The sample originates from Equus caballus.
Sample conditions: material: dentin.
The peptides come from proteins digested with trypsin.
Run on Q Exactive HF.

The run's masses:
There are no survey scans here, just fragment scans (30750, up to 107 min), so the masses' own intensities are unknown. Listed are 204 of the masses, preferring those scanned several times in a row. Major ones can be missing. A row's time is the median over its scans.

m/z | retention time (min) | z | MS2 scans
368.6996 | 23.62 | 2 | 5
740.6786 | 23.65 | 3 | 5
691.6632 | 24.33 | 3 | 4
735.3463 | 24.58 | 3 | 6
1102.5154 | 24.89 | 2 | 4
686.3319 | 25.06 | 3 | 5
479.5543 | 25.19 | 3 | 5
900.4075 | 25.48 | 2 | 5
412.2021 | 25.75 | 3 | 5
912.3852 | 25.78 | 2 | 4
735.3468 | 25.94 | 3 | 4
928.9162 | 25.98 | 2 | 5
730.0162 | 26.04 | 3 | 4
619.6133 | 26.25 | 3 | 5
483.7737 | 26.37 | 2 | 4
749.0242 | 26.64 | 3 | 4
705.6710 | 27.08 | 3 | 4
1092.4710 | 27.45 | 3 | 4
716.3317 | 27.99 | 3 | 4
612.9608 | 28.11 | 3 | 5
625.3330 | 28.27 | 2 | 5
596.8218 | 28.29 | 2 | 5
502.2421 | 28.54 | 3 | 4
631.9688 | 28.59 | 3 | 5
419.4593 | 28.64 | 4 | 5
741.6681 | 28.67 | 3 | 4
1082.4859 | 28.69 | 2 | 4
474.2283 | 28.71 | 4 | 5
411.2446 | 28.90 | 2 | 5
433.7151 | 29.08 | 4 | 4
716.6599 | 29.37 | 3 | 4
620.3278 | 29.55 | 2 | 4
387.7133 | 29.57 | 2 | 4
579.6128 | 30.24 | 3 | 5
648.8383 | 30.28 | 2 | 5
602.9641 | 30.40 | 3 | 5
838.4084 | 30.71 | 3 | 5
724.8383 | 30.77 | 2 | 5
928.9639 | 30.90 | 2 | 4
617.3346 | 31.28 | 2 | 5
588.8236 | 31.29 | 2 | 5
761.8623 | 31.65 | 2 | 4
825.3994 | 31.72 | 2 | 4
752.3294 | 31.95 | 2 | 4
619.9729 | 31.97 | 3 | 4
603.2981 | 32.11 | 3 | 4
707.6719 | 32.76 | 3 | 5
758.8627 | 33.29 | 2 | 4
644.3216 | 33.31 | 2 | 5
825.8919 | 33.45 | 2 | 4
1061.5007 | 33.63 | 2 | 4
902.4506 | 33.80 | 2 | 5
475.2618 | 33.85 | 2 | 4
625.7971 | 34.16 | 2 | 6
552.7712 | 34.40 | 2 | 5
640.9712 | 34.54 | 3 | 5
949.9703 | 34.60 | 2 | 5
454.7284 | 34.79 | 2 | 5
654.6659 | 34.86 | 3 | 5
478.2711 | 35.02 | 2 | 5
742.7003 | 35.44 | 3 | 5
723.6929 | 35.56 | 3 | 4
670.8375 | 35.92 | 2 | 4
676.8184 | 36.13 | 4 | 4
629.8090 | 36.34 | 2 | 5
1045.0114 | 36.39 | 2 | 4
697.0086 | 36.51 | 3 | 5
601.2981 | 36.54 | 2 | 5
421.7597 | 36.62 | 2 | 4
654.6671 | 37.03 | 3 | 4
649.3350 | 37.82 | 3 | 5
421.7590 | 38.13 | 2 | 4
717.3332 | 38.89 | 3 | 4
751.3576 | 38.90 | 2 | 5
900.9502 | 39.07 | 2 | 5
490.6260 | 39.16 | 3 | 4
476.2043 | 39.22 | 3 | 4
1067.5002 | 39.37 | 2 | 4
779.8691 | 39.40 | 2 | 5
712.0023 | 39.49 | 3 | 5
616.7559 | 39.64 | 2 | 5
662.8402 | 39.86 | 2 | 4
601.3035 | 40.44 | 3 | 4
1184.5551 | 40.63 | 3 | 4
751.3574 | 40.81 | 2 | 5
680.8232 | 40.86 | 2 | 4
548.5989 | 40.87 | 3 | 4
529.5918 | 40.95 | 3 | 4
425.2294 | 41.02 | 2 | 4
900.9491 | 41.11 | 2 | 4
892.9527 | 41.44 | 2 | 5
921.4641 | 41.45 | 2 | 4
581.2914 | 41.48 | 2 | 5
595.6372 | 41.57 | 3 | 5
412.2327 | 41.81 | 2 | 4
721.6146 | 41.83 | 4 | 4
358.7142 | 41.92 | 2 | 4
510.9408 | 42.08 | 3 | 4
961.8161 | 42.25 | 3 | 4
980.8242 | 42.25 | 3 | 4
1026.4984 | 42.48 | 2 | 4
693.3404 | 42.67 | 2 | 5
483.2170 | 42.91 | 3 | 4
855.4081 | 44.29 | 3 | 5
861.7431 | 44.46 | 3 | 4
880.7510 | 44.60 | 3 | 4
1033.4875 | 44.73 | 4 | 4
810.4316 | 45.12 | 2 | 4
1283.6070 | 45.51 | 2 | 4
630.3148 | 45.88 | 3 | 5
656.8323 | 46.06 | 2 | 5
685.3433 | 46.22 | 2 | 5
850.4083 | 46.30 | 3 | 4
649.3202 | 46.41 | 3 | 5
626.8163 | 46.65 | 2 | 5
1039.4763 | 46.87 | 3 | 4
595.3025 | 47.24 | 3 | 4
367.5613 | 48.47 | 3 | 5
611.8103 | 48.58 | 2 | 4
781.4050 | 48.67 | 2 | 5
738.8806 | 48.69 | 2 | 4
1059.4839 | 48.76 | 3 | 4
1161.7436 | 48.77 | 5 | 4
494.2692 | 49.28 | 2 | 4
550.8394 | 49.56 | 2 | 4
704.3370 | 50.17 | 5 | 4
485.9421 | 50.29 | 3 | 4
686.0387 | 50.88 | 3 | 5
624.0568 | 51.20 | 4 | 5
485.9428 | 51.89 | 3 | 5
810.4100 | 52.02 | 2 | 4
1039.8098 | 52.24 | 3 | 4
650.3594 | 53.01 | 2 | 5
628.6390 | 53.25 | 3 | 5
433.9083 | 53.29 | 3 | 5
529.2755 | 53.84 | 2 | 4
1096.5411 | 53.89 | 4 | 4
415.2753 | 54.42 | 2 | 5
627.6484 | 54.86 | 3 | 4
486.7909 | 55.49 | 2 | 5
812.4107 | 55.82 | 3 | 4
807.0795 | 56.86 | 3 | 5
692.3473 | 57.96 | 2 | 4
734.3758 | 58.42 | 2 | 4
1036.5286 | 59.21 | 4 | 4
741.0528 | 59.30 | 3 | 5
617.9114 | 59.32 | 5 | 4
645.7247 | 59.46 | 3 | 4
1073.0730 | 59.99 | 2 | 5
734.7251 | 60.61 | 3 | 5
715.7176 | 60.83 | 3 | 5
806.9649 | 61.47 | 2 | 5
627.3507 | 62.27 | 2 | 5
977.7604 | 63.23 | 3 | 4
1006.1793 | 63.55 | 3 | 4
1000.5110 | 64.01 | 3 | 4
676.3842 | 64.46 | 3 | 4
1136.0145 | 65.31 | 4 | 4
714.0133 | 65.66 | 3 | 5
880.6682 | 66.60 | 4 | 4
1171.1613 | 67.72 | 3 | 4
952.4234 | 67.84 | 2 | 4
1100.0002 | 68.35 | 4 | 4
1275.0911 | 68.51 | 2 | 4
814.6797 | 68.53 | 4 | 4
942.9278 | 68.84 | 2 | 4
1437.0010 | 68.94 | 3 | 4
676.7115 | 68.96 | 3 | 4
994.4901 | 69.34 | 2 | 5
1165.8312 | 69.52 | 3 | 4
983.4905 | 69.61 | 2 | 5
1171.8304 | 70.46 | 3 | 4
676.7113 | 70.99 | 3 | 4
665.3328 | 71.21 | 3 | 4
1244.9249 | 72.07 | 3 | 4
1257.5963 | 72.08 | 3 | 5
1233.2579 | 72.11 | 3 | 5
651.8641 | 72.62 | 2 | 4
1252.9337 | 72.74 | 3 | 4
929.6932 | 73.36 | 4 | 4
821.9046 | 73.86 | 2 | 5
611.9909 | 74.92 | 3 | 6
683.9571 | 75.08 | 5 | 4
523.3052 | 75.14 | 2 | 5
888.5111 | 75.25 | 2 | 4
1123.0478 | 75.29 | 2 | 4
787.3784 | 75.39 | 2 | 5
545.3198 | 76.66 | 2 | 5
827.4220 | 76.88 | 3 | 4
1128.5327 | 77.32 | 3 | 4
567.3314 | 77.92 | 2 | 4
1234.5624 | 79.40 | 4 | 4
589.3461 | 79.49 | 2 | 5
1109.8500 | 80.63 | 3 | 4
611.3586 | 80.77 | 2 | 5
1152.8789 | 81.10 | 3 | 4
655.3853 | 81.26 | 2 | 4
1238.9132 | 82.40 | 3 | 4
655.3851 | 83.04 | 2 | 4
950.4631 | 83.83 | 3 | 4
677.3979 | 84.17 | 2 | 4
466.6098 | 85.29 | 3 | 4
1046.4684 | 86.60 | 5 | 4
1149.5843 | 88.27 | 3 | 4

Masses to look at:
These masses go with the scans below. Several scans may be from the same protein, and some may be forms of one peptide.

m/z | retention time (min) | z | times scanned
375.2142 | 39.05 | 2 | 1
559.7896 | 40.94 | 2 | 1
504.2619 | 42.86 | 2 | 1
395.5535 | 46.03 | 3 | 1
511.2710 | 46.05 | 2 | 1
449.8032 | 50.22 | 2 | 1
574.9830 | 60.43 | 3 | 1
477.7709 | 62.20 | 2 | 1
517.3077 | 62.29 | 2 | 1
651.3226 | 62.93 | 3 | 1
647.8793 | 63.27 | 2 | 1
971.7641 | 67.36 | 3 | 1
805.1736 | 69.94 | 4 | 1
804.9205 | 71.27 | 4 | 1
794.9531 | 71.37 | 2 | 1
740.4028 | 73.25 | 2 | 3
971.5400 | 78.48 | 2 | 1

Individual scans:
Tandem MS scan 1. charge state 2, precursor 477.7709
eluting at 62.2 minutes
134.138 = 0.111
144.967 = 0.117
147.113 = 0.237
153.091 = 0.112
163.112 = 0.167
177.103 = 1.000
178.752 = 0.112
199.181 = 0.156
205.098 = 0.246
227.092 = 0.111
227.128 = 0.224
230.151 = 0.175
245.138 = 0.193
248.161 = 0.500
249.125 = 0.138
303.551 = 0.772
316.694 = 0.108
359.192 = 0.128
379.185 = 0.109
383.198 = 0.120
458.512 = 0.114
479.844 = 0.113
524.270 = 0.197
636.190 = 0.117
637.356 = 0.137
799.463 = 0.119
Call: GFLLFETK [secure]
Source protein: Complement C1q tumor necrosis factor-related protein 3 (C1QTNF3, A0A3Q2I128)
Peak identities:
134.138 = 0.111 = none
144.967 = 0.117 = none
147.113 = 0.237 = y1
153.091 = 0.112 = none
163.112 = 0.167 = none
177.103 = 1.000 = a2
178.752 = 0.112 = none
199.181 = 0.156 = none
205.098 = 0.246 = b2
227.092 = 0.111 = none
227.128 = 0.224 = none
230.151 = 0.175 = y2-H2O
245.138 = 0.193 = none
248.161 = 0.500 = y2
249.125 = 0.138 = none
303.551 = 0.772 = none
316.694 = 0.108 = none
359.192 = 0.128 = y3-H2O
379.185 = 0.109 = none
383.198 = 0.120 = none
458.512 = 0.114 = none
479.844 = 0.113 = none
524.270 = 0.197 = y4
636.190 = 0.117 = none
637.356 = 0.137 = y5
799.463 = 0.119 = none

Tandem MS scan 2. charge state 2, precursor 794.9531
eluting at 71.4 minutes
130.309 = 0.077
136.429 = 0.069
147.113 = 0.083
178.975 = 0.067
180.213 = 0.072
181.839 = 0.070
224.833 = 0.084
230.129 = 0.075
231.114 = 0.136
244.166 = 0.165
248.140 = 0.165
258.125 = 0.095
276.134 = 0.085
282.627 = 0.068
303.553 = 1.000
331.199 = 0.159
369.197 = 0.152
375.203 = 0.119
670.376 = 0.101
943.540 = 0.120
Call: QFVTGIIDSLAISPK [probable]
Source protein: Matrilin-2 (MATN2, A0A5F5PRJ3)
Peak identities:
130.309 = 0.077 = none
136.429 = 0.069 = none
147.113 = 0.083 = y1
178.975 = 0.067 = none
180.213 = 0.072 = none
181.839 = 0.070 = none
224.833 = 0.084 = none
230.129 = 0.075 = none
231.114 = 0.136 = none
244.166 = 0.165 = y2
248.140 = 0.165 = a2
258.125 = 0.095 = b2-H2O
276.134 = 0.085 = b2
282.627 = 0.068 = none
303.553 = 1.000 = none
331.199 = 0.159 = y3
369.197 = 0.152 = none
375.203 = 0.119 = b3
670.376 = 0.101 = none
943.540 = 0.120 = y9

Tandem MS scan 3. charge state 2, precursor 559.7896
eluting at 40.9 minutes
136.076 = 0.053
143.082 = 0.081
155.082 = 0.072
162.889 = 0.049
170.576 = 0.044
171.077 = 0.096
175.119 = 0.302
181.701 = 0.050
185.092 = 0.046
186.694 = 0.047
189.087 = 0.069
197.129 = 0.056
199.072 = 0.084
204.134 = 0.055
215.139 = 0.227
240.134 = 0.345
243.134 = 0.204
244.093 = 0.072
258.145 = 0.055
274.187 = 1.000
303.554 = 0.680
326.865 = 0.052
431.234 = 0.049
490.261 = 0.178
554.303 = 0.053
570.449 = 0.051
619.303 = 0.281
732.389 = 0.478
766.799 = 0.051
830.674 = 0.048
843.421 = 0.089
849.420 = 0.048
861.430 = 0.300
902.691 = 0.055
Call: GSLELQ[Deamidated]TDVR [secure]
Source protein: BPI fold containing family A member 2 (BPIFA2, F7DU87)
Peak identities:
136.076 = 0.053 = none
143.082 = 0.081 = none
155.082 = 0.072 = none
162.889 = 0.049 = none
170.576 = 0.044 = none
171.077 = 0.096 = none
175.119 = 0.302 = y1
181.701 = 0.050 = none
185.092 = 0.046 = none
186.694 = 0.047 = none
189.087 = 0.069 = none
197.129 = 0.056 = none
199.072 = 0.084 = none
204.134 = 0.055 = none
215.139 = 0.227 = int. LE-CO
240.134 = 0.345 = b3-H2O
243.134 = 0.204 = int. LE
244.093 = 0.072 = none
258.145 = 0.055 = b3
274.187 = 1.000 = y2
303.554 = 0.680 = none
326.865 = 0.052 = none
431.234 = 0.049 = none
490.261 = 0.178 = y4
554.303 = 0.053 = none
570.449 = 0.051 = none
619.303 = 0.281 = y5
732.389 = 0.478 = y6
766.799 = 0.051 = none
830.674 = 0.048 = none
843.421 = 0.089 = y7-H2O
849.420 = 0.048 = none
861.430 = 0.300 = y7
902.691 = 0.055 = none

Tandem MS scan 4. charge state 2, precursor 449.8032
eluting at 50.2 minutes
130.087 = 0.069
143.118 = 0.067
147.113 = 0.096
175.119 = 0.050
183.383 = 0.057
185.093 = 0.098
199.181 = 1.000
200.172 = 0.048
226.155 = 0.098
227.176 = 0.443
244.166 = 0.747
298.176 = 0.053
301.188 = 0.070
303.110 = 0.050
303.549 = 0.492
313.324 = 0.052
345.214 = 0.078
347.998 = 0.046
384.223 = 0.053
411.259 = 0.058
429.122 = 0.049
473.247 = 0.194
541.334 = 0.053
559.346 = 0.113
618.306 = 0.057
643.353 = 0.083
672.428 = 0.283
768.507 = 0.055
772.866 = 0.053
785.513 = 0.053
Call: LLLITTPK [secure]
Source protein: Coiled-coil domain-containing protein 80 (CCDC80, A0A9L0R697)
Peak identities:
130.087 = 0.069 = y1-NH3
143.118 = 0.067 = none
147.113 = 0.096 = y1
175.119 = 0.050 = none
183.383 = 0.057 = none
185.093 = 0.098 = none
199.181 = 1.000 = a2
200.172 = 0.048 = none
226.155 = 0.098 = y2-H2O
227.176 = 0.443 = b2
244.166 = 0.747 = y2
298.176 = 0.053 = none
301.188 = 0.070 = none
303.110 = 0.050 = none
303.549 = 0.492 = none
313.324 = 0.052 = none
345.214 = 0.078 = y3
347.998 = 0.046 = none
384.223 = 0.053 = none
411.259 = 0.058 = none
429.122 = 0.049 = none
473.247 = 0.194 = none
541.334 = 0.053 = y5-H2O
559.346 = 0.113 = y5
618.306 = 0.057 = none
643.353 = 0.083 = none
672.428 = 0.283 = y6
768.507 = 0.055 = none
772.866 = 0.053 = none
785.513 = 0.053 = y7

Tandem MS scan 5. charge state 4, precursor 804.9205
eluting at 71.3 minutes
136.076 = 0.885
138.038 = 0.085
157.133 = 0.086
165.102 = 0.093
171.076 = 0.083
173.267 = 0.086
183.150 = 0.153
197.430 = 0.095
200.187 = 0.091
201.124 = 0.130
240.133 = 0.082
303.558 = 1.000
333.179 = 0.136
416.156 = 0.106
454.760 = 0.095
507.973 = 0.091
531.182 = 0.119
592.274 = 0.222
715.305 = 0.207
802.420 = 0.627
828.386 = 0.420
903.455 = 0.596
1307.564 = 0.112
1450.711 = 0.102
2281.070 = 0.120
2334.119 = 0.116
Call: YN[Deamidated]HDIALLELDKPLTLNSYVTPIC[Carbamidomethyl]VADK [probable]
Source protein: Coagulation factor IX (F9, F6RFT9)
Peak identities:
136.076 = 0.885 = Imm-Y
138.038 = 0.085 = none
157.133 = 0.086 = none
165.102 = 0.093 = none
171.076 = 0.083 = none
173.267 = 0.086 = none
183.150 = 0.153 = none
197.430 = 0.095 = none
200.187 = 0.091 = none
201.124 = 0.130 = int. VT
240.133 = 0.082 = none
303.558 = 1.000 = none
333.179 = 0.136 = y3
416.156 = 0.106 = b3
454.760 = 0.095 = none
507.973 = 0.091 = none
531.182 = 0.119 = b4
592.274 = 0.222 = y5
715.305 = 0.207 = b6
802.420 = 0.627 = y7
828.386 = 0.420 = b7
903.455 = 0.596 = y8
1307.564 = 0.112 = none
1450.711 = 0.102 = none
2281.070 = 0.120 = none
2334.119 = 0.116 = none

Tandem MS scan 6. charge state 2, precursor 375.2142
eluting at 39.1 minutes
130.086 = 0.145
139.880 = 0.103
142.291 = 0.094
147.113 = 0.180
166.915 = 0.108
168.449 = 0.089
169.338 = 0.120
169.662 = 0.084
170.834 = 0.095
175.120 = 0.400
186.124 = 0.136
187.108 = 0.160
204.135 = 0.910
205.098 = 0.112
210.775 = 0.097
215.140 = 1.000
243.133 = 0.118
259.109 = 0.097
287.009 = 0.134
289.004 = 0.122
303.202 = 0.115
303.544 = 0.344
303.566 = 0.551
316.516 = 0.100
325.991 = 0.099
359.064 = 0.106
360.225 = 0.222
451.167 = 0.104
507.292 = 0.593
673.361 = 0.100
Call: LEFGVGK [secure]
Source protein: Collagen alpha-1(XXIV) chain (COL24A1, A0A9L0RAM8)
Peak identities:
130.086 = 0.145 = y1-NH3
139.880 = 0.103 = none
142.291 = 0.094 = none
147.113 = 0.180 = y1
166.915 = 0.108 = none
168.449 = 0.089 = none
169.338 = 0.120 = none
169.662 = 0.084 = none
170.834 = 0.095 = none
175.120 = 0.400 = none
186.124 = 0.136 = y2-H2O
187.108 = 0.160 = y2-NH3
204.135 = 0.910 = y2
205.098 = 0.112 = int. FG
210.775 = 0.097 = none
215.140 = 1.000 = a2
243.133 = 0.118 = b2
259.109 = 0.097 = none
287.009 = 0.134 = none
289.004 = 0.122 = none
303.202 = 0.115 = y3
303.544 = 0.344 = none
303.566 = 0.551 = none
316.516 = 0.100 = none
325.991 = 0.099 = none
359.064 = 0.106 = none
360.225 = 0.222 = y4
451.167 = 0.104 = none
507.292 = 0.593 = y5
673.361 = 0.100 = none

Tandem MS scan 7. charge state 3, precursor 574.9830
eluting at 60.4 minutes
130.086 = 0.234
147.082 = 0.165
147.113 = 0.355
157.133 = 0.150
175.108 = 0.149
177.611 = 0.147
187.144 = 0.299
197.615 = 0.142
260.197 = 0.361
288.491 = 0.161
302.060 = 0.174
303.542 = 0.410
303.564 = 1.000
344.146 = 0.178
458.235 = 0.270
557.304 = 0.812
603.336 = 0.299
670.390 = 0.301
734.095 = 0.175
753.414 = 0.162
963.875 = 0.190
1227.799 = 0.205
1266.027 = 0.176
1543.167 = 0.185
Call: SRDVVLTTTFLDDIK [probable]
Source protein: Complement component C9 (C9, P48770)
Peak identities:
130.086 = 0.234 = y1-NH3
147.082 = 0.165 = none
147.113 = 0.355 = y1
157.133 = 0.150 = none
175.108 = 0.149 = none
177.611 = 0.147 = none
187.144 = 0.299 = none
197.615 = 0.142 = none
260.197 = 0.361 = y2
288.491 = 0.161 = none
302.060 = 0.174 = none
303.542 = 0.410 = none
303.564 = 1.000 = none
344.146 = 0.178 = int. LDD
458.235 = 0.270 = b4
557.304 = 0.812 = b5
603.336 = 0.299 = y5
670.390 = 0.301 = b6
734.095 = 0.175 = none
753.414 = 0.162 = none
963.875 = 0.190 = none
1227.799 = 0.205 = none
1266.027 = 0.176 = none
1543.167 = 0.185 = none

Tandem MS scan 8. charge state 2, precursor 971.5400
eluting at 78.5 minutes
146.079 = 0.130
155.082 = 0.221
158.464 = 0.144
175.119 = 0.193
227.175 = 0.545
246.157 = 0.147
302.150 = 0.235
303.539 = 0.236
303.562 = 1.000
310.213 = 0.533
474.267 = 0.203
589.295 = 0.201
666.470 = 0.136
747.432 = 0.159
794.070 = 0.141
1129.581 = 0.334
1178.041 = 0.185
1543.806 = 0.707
Call: ILTAPGFLGEIQLDVEAR [probable]
Source protein: C4a anaphylatoxin (LOC100059239, A0A9L0R7H5)
Peak identities:
146.079 = 0.130 = none
155.082 = 0.221 = int. PG
158.464 = 0.144 = none
175.119 = 0.193 = y1
227.175 = 0.545 = b2
246.157 = 0.147 = y2
302.150 = 0.235 = int. PGF
303.539 = 0.236 = none
303.562 = 1.000 = none
310.213 = 0.533 = b3-H2O
474.267 = 0.203 = y4
589.295 = 0.201 = y5
666.470 = 0.136 = none
747.432 = 0.159 = none
794.070 = 0.141 = none
1129.581 = 0.334 = y10
1178.041 = 0.185 = none
1543.806 = 0.707 = y14

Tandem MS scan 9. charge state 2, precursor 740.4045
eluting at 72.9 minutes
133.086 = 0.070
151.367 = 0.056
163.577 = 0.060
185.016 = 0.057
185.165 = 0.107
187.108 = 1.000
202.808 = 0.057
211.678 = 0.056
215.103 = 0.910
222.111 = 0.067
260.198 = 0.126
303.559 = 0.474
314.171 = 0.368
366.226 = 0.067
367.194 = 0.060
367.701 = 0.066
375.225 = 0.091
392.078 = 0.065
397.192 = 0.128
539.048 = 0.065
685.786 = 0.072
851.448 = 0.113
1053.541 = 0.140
Against scan 7, the neutral mass is about 243.13 Da lighter. Shared peaks include that scan's y2. Moved by the same mass: scan 7's b4 to 215.10 (b2 here), b5 to 314.17 (b3 here).
Call: DVVLTTTFLDDIK [secure]
Source protein: Complement component C9 (C9, P48770)
Peak identities:
133.086 = 0.070 = none
151.367 = 0.056 = none
163.577 = 0.060 = none
185.016 = 0.057 = none
185.165 = 0.107 = none
187.108 = 1.000 = a2
202.808 = 0.057 = none
211.678 = 0.056 = none
215.103 = 0.910 = b2
222.111 = 0.067 = none
260.198 = 0.126 = y2
303.559 = 0.474 = none
314.171 = 0.368 = b3
366.226 = 0.067 = none
367.194 = 0.060 = y6-NH3^2+
367.701 = 0.066 = none
375.225 = 0.091 = y3
392.078 = 0.065 = none
397.192 = 0.128 = none
539.048 = 0.065 = none
685.786 = 0.072 = none
851.448 = 0.113 = y7
1053.541 = 0.140 = y9

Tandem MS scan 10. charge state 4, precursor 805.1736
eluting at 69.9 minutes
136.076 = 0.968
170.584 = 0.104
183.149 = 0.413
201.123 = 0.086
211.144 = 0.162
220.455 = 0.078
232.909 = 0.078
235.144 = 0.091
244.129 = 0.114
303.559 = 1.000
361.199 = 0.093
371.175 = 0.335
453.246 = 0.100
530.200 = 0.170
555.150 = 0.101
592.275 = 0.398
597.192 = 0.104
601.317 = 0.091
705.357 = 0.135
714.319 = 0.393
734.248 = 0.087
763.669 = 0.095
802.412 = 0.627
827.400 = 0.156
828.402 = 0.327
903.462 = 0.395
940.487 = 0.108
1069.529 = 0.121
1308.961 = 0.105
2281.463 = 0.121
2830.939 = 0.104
Call: YNHDIALLELDKPLTLNSYVTPIC[Carbamidomethyl]VADK isolated at M+2 [uncertain]; or YNHDIALLELDKPLTLN[Deamidated]SYVTPIC[Carbamidomethyl]VADK isolated at M+1 [outside chance]
Source protein: Coagulation factor IX (F9, F6RFT9)
Peak identities for the leading candidate:
136.076 = 0.968 = Imm-Y
170.584 = 0.104 = none
183.149 = 0.413 = int. PL-CO
201.123 = 0.086 = int. VT
211.144 = 0.162 = int. PL
220.455 = 0.078 = none
232.909 = 0.078 = none
235.144 = 0.091 = none
244.129 = 0.114 = y2-H2O
303.559 = 1.000 = none
361.199 = 0.093 = none
371.175 = 0.335 = int. PIC[Carbamidomethyl]
453.246 = 0.100 = none
530.200 = 0.170 = b4
555.150 = 0.101 = none
592.275 = 0.398 = y5
597.192 = 0.104 = none
601.317 = 0.091 = none
705.357 = 0.135 = y6
714.319 = 0.393 = b6
734.248 = 0.087 = none
763.669 = 0.095 = none
802.412 = 0.627 = y7
827.400 = 0.156 = b7
828.402 = 0.327 = b7 isotope
903.462 = 0.395 = y8
940.487 = 0.108 = b8
1069.529 = 0.121 = b9
1308.961 = 0.105 = none
2281.463 = 0.121 = none
2830.939 = 0.104 = none

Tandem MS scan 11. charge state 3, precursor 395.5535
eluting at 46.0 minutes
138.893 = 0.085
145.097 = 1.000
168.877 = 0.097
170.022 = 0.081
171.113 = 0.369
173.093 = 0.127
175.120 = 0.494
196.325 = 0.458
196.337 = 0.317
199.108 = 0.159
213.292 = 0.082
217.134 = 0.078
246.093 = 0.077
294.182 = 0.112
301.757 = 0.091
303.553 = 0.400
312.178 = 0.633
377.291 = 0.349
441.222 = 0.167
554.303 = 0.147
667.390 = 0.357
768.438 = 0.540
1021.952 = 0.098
Call: TAFPTLLEHR [secure]
Source protein: Carboxypeptidase Z (CPZ, A0A9L0SDZ5)
Peak identities:
138.893 = 0.085 = none
145.097 = 1.000 = a2
168.877 = 0.097 = none
170.022 = 0.081 = none
171.113 = 0.369 = int. PT-CO
173.093 = 0.127 = b2
175.120 = 0.494 = y1
196.325 = 0.458 = none
196.337 = 0.317 = none
199.108 = 0.159 = int. PT
213.292 = 0.082 = none
217.134 = 0.078 = none
246.093 = 0.077 = none
294.182 = 0.112 = none
301.757 = 0.091 = none
303.553 = 0.400 = none
312.178 = 0.633 = y2
377.291 = 0.349 = none
441.222 = 0.167 = y3
554.303 = 0.147 = y4
667.390 = 0.357 = y5
768.438 = 0.540 = y6
1021.952 = 0.098 = none

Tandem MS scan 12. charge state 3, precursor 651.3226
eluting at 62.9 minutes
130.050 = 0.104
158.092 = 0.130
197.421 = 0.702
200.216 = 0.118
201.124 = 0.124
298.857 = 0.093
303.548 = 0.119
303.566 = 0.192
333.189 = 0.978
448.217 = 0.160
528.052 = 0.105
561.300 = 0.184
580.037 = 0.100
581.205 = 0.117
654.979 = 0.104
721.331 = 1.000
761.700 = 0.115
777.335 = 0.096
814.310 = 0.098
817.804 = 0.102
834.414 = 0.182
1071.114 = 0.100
Call: DLKQEDFELLC[Carbamidomethyl]LDGTR [probable]
Source protein: Lactotransferrin (LTF, O77811)
Peak identities:
130.050 = 0.104 = none
158.092 = 0.130 = y1-NH3
197.421 = 0.702 = none
200.216 = 0.118 = none
201.124 = 0.124 = a2
298.857 = 0.093 = none
303.548 = 0.119 = none
303.566 = 0.192 = none
333.189 = 0.978 = y3
448.217 = 0.160 = y4
528.052 = 0.105 = none
561.300 = 0.184 = y5
580.037 = 0.100 = none
581.205 = 0.117 = none
654.979 = 0.104 = none
721.331 = 1.000 = y6
761.700 = 0.115 = none
777.335 = 0.096 = none
814.310 = 0.098 = none
817.804 = 0.102 = none
834.414 = 0.182 = y7
1071.114 = 0.100 = none

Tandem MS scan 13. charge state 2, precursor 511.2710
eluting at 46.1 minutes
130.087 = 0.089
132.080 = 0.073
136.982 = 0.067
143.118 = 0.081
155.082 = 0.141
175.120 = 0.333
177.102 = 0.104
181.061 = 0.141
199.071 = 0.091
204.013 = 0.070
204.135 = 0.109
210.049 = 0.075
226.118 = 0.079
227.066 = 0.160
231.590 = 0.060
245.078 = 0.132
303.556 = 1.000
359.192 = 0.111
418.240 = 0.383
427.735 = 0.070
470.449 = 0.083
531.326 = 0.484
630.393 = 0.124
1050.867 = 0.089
Call: EDFVLTAAR [secure]
Source protein: Cathepsin G (CTSG, A0A5F5PKL6)
Peak identities:
130.087 = 0.089 = none
132.080 = 0.073 = none
136.982 = 0.067 = none
143.118 = 0.081 = none
155.082 = 0.141 = none
175.120 = 0.333 = y1
177.102 = 0.104 = none
181.061 = 0.141 = none
199.071 = 0.091 = none
204.013 = 0.070 = none
204.135 = 0.109 = none
210.049 = 0.075 = none
226.118 = 0.079 = none
227.066 = 0.160 = b2-H2O
231.590 = 0.060 = none
245.078 = 0.132 = b2
303.556 = 1.000 = none
359.192 = 0.111 = none
418.240 = 0.383 = y4
427.735 = 0.070 = none
470.449 = 0.083 = none
531.326 = 0.484 = y5
630.393 = 0.124 = y6
1050.867 = 0.089 = none

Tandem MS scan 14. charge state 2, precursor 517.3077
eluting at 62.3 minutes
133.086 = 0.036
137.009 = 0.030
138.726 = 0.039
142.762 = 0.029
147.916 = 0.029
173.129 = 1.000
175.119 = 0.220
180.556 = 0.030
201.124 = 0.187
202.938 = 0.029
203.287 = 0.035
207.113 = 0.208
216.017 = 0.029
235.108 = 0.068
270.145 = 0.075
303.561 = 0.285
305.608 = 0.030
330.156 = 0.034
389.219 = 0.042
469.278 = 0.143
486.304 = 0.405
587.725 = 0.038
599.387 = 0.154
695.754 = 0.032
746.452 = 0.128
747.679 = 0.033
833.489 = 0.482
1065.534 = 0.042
Call: SLSFLPTLR [secure]
Source protein: Biglycan (BGN, O46403)
Peak identities:
133.086 = 0.036 = none
137.009 = 0.030 = none
138.726 = 0.039 = none
142.762 = 0.029 = none
147.916 = 0.029 = none
173.129 = 1.000 = a2
175.119 = 0.220 = y1
180.556 = 0.030 = none
201.124 = 0.187 = b2
202.938 = 0.029 = none
203.287 = 0.035 = none
207.113 = 0.208 = int. SF-CO
216.017 = 0.029 = none
235.108 = 0.068 = int. SF
270.145 = 0.075 = b3-H2O
303.561 = 0.285 = none
305.608 = 0.030 = none
330.156 = 0.034 = none
389.219 = 0.042 = none
469.278 = 0.143 = y4-NH3
486.304 = 0.405 = y4
587.725 = 0.038 = none
599.387 = 0.154 = y5
695.754 = 0.032 = none
746.452 = 0.128 = y6
747.679 = 0.033 = none
833.489 = 0.482 = y7
1065.534 = 0.042 = none

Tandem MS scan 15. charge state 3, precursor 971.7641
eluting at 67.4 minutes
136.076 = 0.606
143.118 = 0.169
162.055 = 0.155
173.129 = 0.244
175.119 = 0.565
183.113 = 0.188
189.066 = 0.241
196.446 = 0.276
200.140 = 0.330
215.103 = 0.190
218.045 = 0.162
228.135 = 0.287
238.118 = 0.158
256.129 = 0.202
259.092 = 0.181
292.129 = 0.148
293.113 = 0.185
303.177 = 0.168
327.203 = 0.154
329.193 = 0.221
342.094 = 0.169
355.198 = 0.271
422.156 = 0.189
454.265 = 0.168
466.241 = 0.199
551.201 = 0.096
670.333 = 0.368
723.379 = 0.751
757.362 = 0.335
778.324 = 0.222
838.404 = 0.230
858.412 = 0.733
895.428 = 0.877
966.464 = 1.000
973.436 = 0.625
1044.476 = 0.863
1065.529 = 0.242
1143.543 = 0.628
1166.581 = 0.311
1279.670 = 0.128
Call: QVYEEEYGSNLEDDVVADTSGFYQR [probable]
Source protein: Annexin (ANXA5, A0A3Q2I5B6)
Peak identities:
136.076 = 0.606 = Imm-Y
143.118 = 0.169 = none
162.055 = 0.155 = none
173.129 = 0.244 = none
175.119 = 0.565 = y1
183.113 = 0.188 = none
189.066 = 0.241 = none
196.446 = 0.276 = none
200.140 = 0.330 = a2
215.103 = 0.190 = int. DV
218.045 = 0.162 = none
228.135 = 0.287 = b2
238.118 = 0.158 = none
256.129 = 0.202 = none
259.092 = 0.181 = int. EE
292.129 = 0.148 = int. YQ
293.113 = 0.185 = int. YE
303.177 = 0.168 = y2
327.203 = 0.154 = none
329.193 = 0.221 = none
342.094 = 0.169 = none
355.198 = 0.271 = none
422.156 = 0.189 = int. YEE
454.265 = 0.168 = none
466.241 = 0.199 = y3
551.201 = 0.096 = int. YEEE
670.333 = 0.368 = y5
723.379 = 0.751 = none
757.362 = 0.335 = y6
778.324 = 0.222 = b6
838.404 = 0.230 = none
858.412 = 0.733 = y7
895.428 = 0.877 = none
966.464 = 1.000 = none
973.436 = 0.625 = y8
1044.476 = 0.863 = y9
1065.529 = 0.242 = none
1143.543 = 0.628 = y10
1166.581 = 0.311 = none
1279.670 = 0.128 = none

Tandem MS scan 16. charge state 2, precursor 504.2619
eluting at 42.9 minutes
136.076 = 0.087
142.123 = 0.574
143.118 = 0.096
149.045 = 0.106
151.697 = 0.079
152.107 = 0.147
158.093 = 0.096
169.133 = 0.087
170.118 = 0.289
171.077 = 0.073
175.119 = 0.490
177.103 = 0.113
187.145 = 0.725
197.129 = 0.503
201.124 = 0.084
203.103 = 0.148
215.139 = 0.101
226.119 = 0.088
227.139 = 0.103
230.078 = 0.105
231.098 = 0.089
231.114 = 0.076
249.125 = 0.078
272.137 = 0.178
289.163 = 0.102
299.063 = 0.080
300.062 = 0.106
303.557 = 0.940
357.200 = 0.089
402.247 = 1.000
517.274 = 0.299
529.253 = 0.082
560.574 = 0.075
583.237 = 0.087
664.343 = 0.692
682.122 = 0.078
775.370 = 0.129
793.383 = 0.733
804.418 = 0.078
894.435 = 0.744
Call: ITEFDLNR [secure]
Source protein: Coagulation factor IX (F9, F6RFT9)
Peak identities:
136.076 = 0.087 = none
142.123 = 0.574 = none
143.118 = 0.096 = none
149.045 = 0.106 = none
151.697 = 0.079 = none
152.107 = 0.147 = none
158.093 = 0.096 = y1-NH3
169.133 = 0.087 = none
170.118 = 0.289 = none
171.077 = 0.073 = none
175.119 = 0.490 = y1
177.103 = 0.113 = none
187.145 = 0.725 = a2
197.129 = 0.503 = b2-H2O
201.124 = 0.084 = none
203.103 = 0.148 = int. TE-CO
215.139 = 0.101 = b2
226.119 = 0.088 = none
227.139 = 0.103 = none
230.078 = 0.105 = none
231.098 = 0.089 = int. TE
231.114 = 0.076 = none
249.125 = 0.078 = none
272.137 = 0.178 = y2-NH3
289.163 = 0.102 = y2
299.063 = 0.080 = none
300.062 = 0.106 = none
303.557 = 0.940 = none
357.200 = 0.089 = none
402.247 = 1.000 = y3
517.274 = 0.299 = y4
529.253 = 0.082 = none
560.574 = 0.075 = none
583.237 = 0.087 = none
664.343 = 0.692 = y5
682.122 = 0.078 = none
775.370 = 0.129 = y6-H2O
793.383 = 0.733 = y6
804.418 = 0.078 = none
894.435 = 0.744 = y7

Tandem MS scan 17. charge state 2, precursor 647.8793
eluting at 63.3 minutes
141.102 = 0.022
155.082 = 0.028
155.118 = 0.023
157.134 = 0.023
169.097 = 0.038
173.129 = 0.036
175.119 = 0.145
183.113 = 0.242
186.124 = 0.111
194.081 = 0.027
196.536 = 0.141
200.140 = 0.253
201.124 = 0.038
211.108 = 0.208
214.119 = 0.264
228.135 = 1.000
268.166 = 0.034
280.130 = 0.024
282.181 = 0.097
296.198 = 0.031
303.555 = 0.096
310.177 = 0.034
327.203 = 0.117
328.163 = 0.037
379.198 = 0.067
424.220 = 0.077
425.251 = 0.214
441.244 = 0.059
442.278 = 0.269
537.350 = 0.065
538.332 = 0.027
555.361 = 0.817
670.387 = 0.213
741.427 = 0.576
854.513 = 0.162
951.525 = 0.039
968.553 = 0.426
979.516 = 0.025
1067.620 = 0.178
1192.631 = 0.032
Call: LNVNIADLPGLR [secure]
Source protein: C4a anaphylatoxin (LOC100059239, A0A9L0R7H5)
Peak identities:
141.102 = 0.022 = none
155.082 = 0.028 = int. PG
155.118 = 0.023 = none
157.134 = 0.023 = none
169.097 = 0.038 = none
173.129 = 0.036 = none
175.119 = 0.145 = y1
183.113 = 0.242 = none
186.124 = 0.111 = int. NV-CO
194.081 = 0.027 = none
196.536 = 0.141 = none
200.140 = 0.253 = a2
201.124 = 0.038 = none
211.108 = 0.208 = b2-NH3
214.119 = 0.264 = int. NV
228.135 = 1.000 = b2
268.166 = 0.034 = int. LPG
280.130 = 0.024 = none
282.181 = 0.097 = none
296.198 = 0.031 = none
303.555 = 0.096 = none
310.177 = 0.034 = b3-NH3
327.203 = 0.117 = b3
328.163 = 0.037 = int. NVN
379.198 = 0.067 = none
424.220 = 0.077 = b4-NH3
425.251 = 0.214 = y4-NH3
441.244 = 0.059 = b4
442.278 = 0.269 = y4
537.350 = 0.065 = none
538.332 = 0.027 = y5-NH3
555.361 = 0.817 = y5
670.387 = 0.213 = y6
741.427 = 0.576 = y7
854.513 = 0.162 = y8
951.525 = 0.039 = y9-NH3
968.553 = 0.426 = y9
979.516 = 0.025 = none
1067.620 = 0.178 = y10
1192.631 = 0.032 = none

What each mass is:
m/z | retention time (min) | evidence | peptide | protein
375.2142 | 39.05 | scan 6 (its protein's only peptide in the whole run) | LEFGVGK | COL24A1 (rests on one peptide)
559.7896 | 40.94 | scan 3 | GSLELQ[Deamidated]TDVR | BPIFA2
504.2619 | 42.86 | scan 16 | ITEFDLNR | Coagulation factor IX (F6RFT9)
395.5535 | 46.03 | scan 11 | TAFPTLLEHR | CPZ
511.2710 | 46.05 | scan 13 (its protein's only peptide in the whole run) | EDFVLTAAR | CTSG (rests on one peptide)
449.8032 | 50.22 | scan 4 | LLLITTPK | CCDC80
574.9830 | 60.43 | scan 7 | SRDVVLTTTFLDDIK | C9
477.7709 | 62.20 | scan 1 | GFLLFETK | C1QTNF3
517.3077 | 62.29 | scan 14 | SLSFLPTLR | BGN
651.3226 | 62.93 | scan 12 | DLKQEDFELLC[Carbamidomethyl]LDGTR | LTF
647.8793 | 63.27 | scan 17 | LNVNIADLPGLR | C4a anaphylatoxin (A0A9L0R7H5)
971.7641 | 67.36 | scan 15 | QVYEEEYGSNLEDDVVADTSGFYQR | ANXA5
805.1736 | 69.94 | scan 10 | YNHDIALLELDKPLTLNSYVTPIC[Carbamidomethyl]VADK isolated at M+2 (uncertain) | Coagulation factor IX (F6RFT9)
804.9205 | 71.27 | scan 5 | YN[Deamidated]HDIALLELDKPLTLNSYVTPIC[Carbamidomethyl]VADK | Coagulation factor IX (F6RFT9)
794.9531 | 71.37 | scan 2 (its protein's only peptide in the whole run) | QFVTGIIDSLAISPK | MATN2 (rests on one peptide)
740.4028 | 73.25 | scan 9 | DVVLTTTFLDDIK | C9
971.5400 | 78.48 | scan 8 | ILTAPGFLGEIQLDVEAR | C4a anaphylatoxin (A0A9L0R7H5)

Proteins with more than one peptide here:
- Scans 5, 10 and 16: 2 peptides of Coagulation factor IX (F9, F6RFT9). These scans cover residues 215-222 and 308-335 of its 457 residues.
- Scans 7 and 9: 2 peptides of Complement component C9 (C9, P48770). These scans cover residues 310-324 of its 547 residues.
- Scans 8 and 17: 2 peptides of C4a anaphylatoxin (LOC100059239, A0A9L0R7H5). These scans cover residues 252-269 and 326-337 of its 1744 residues.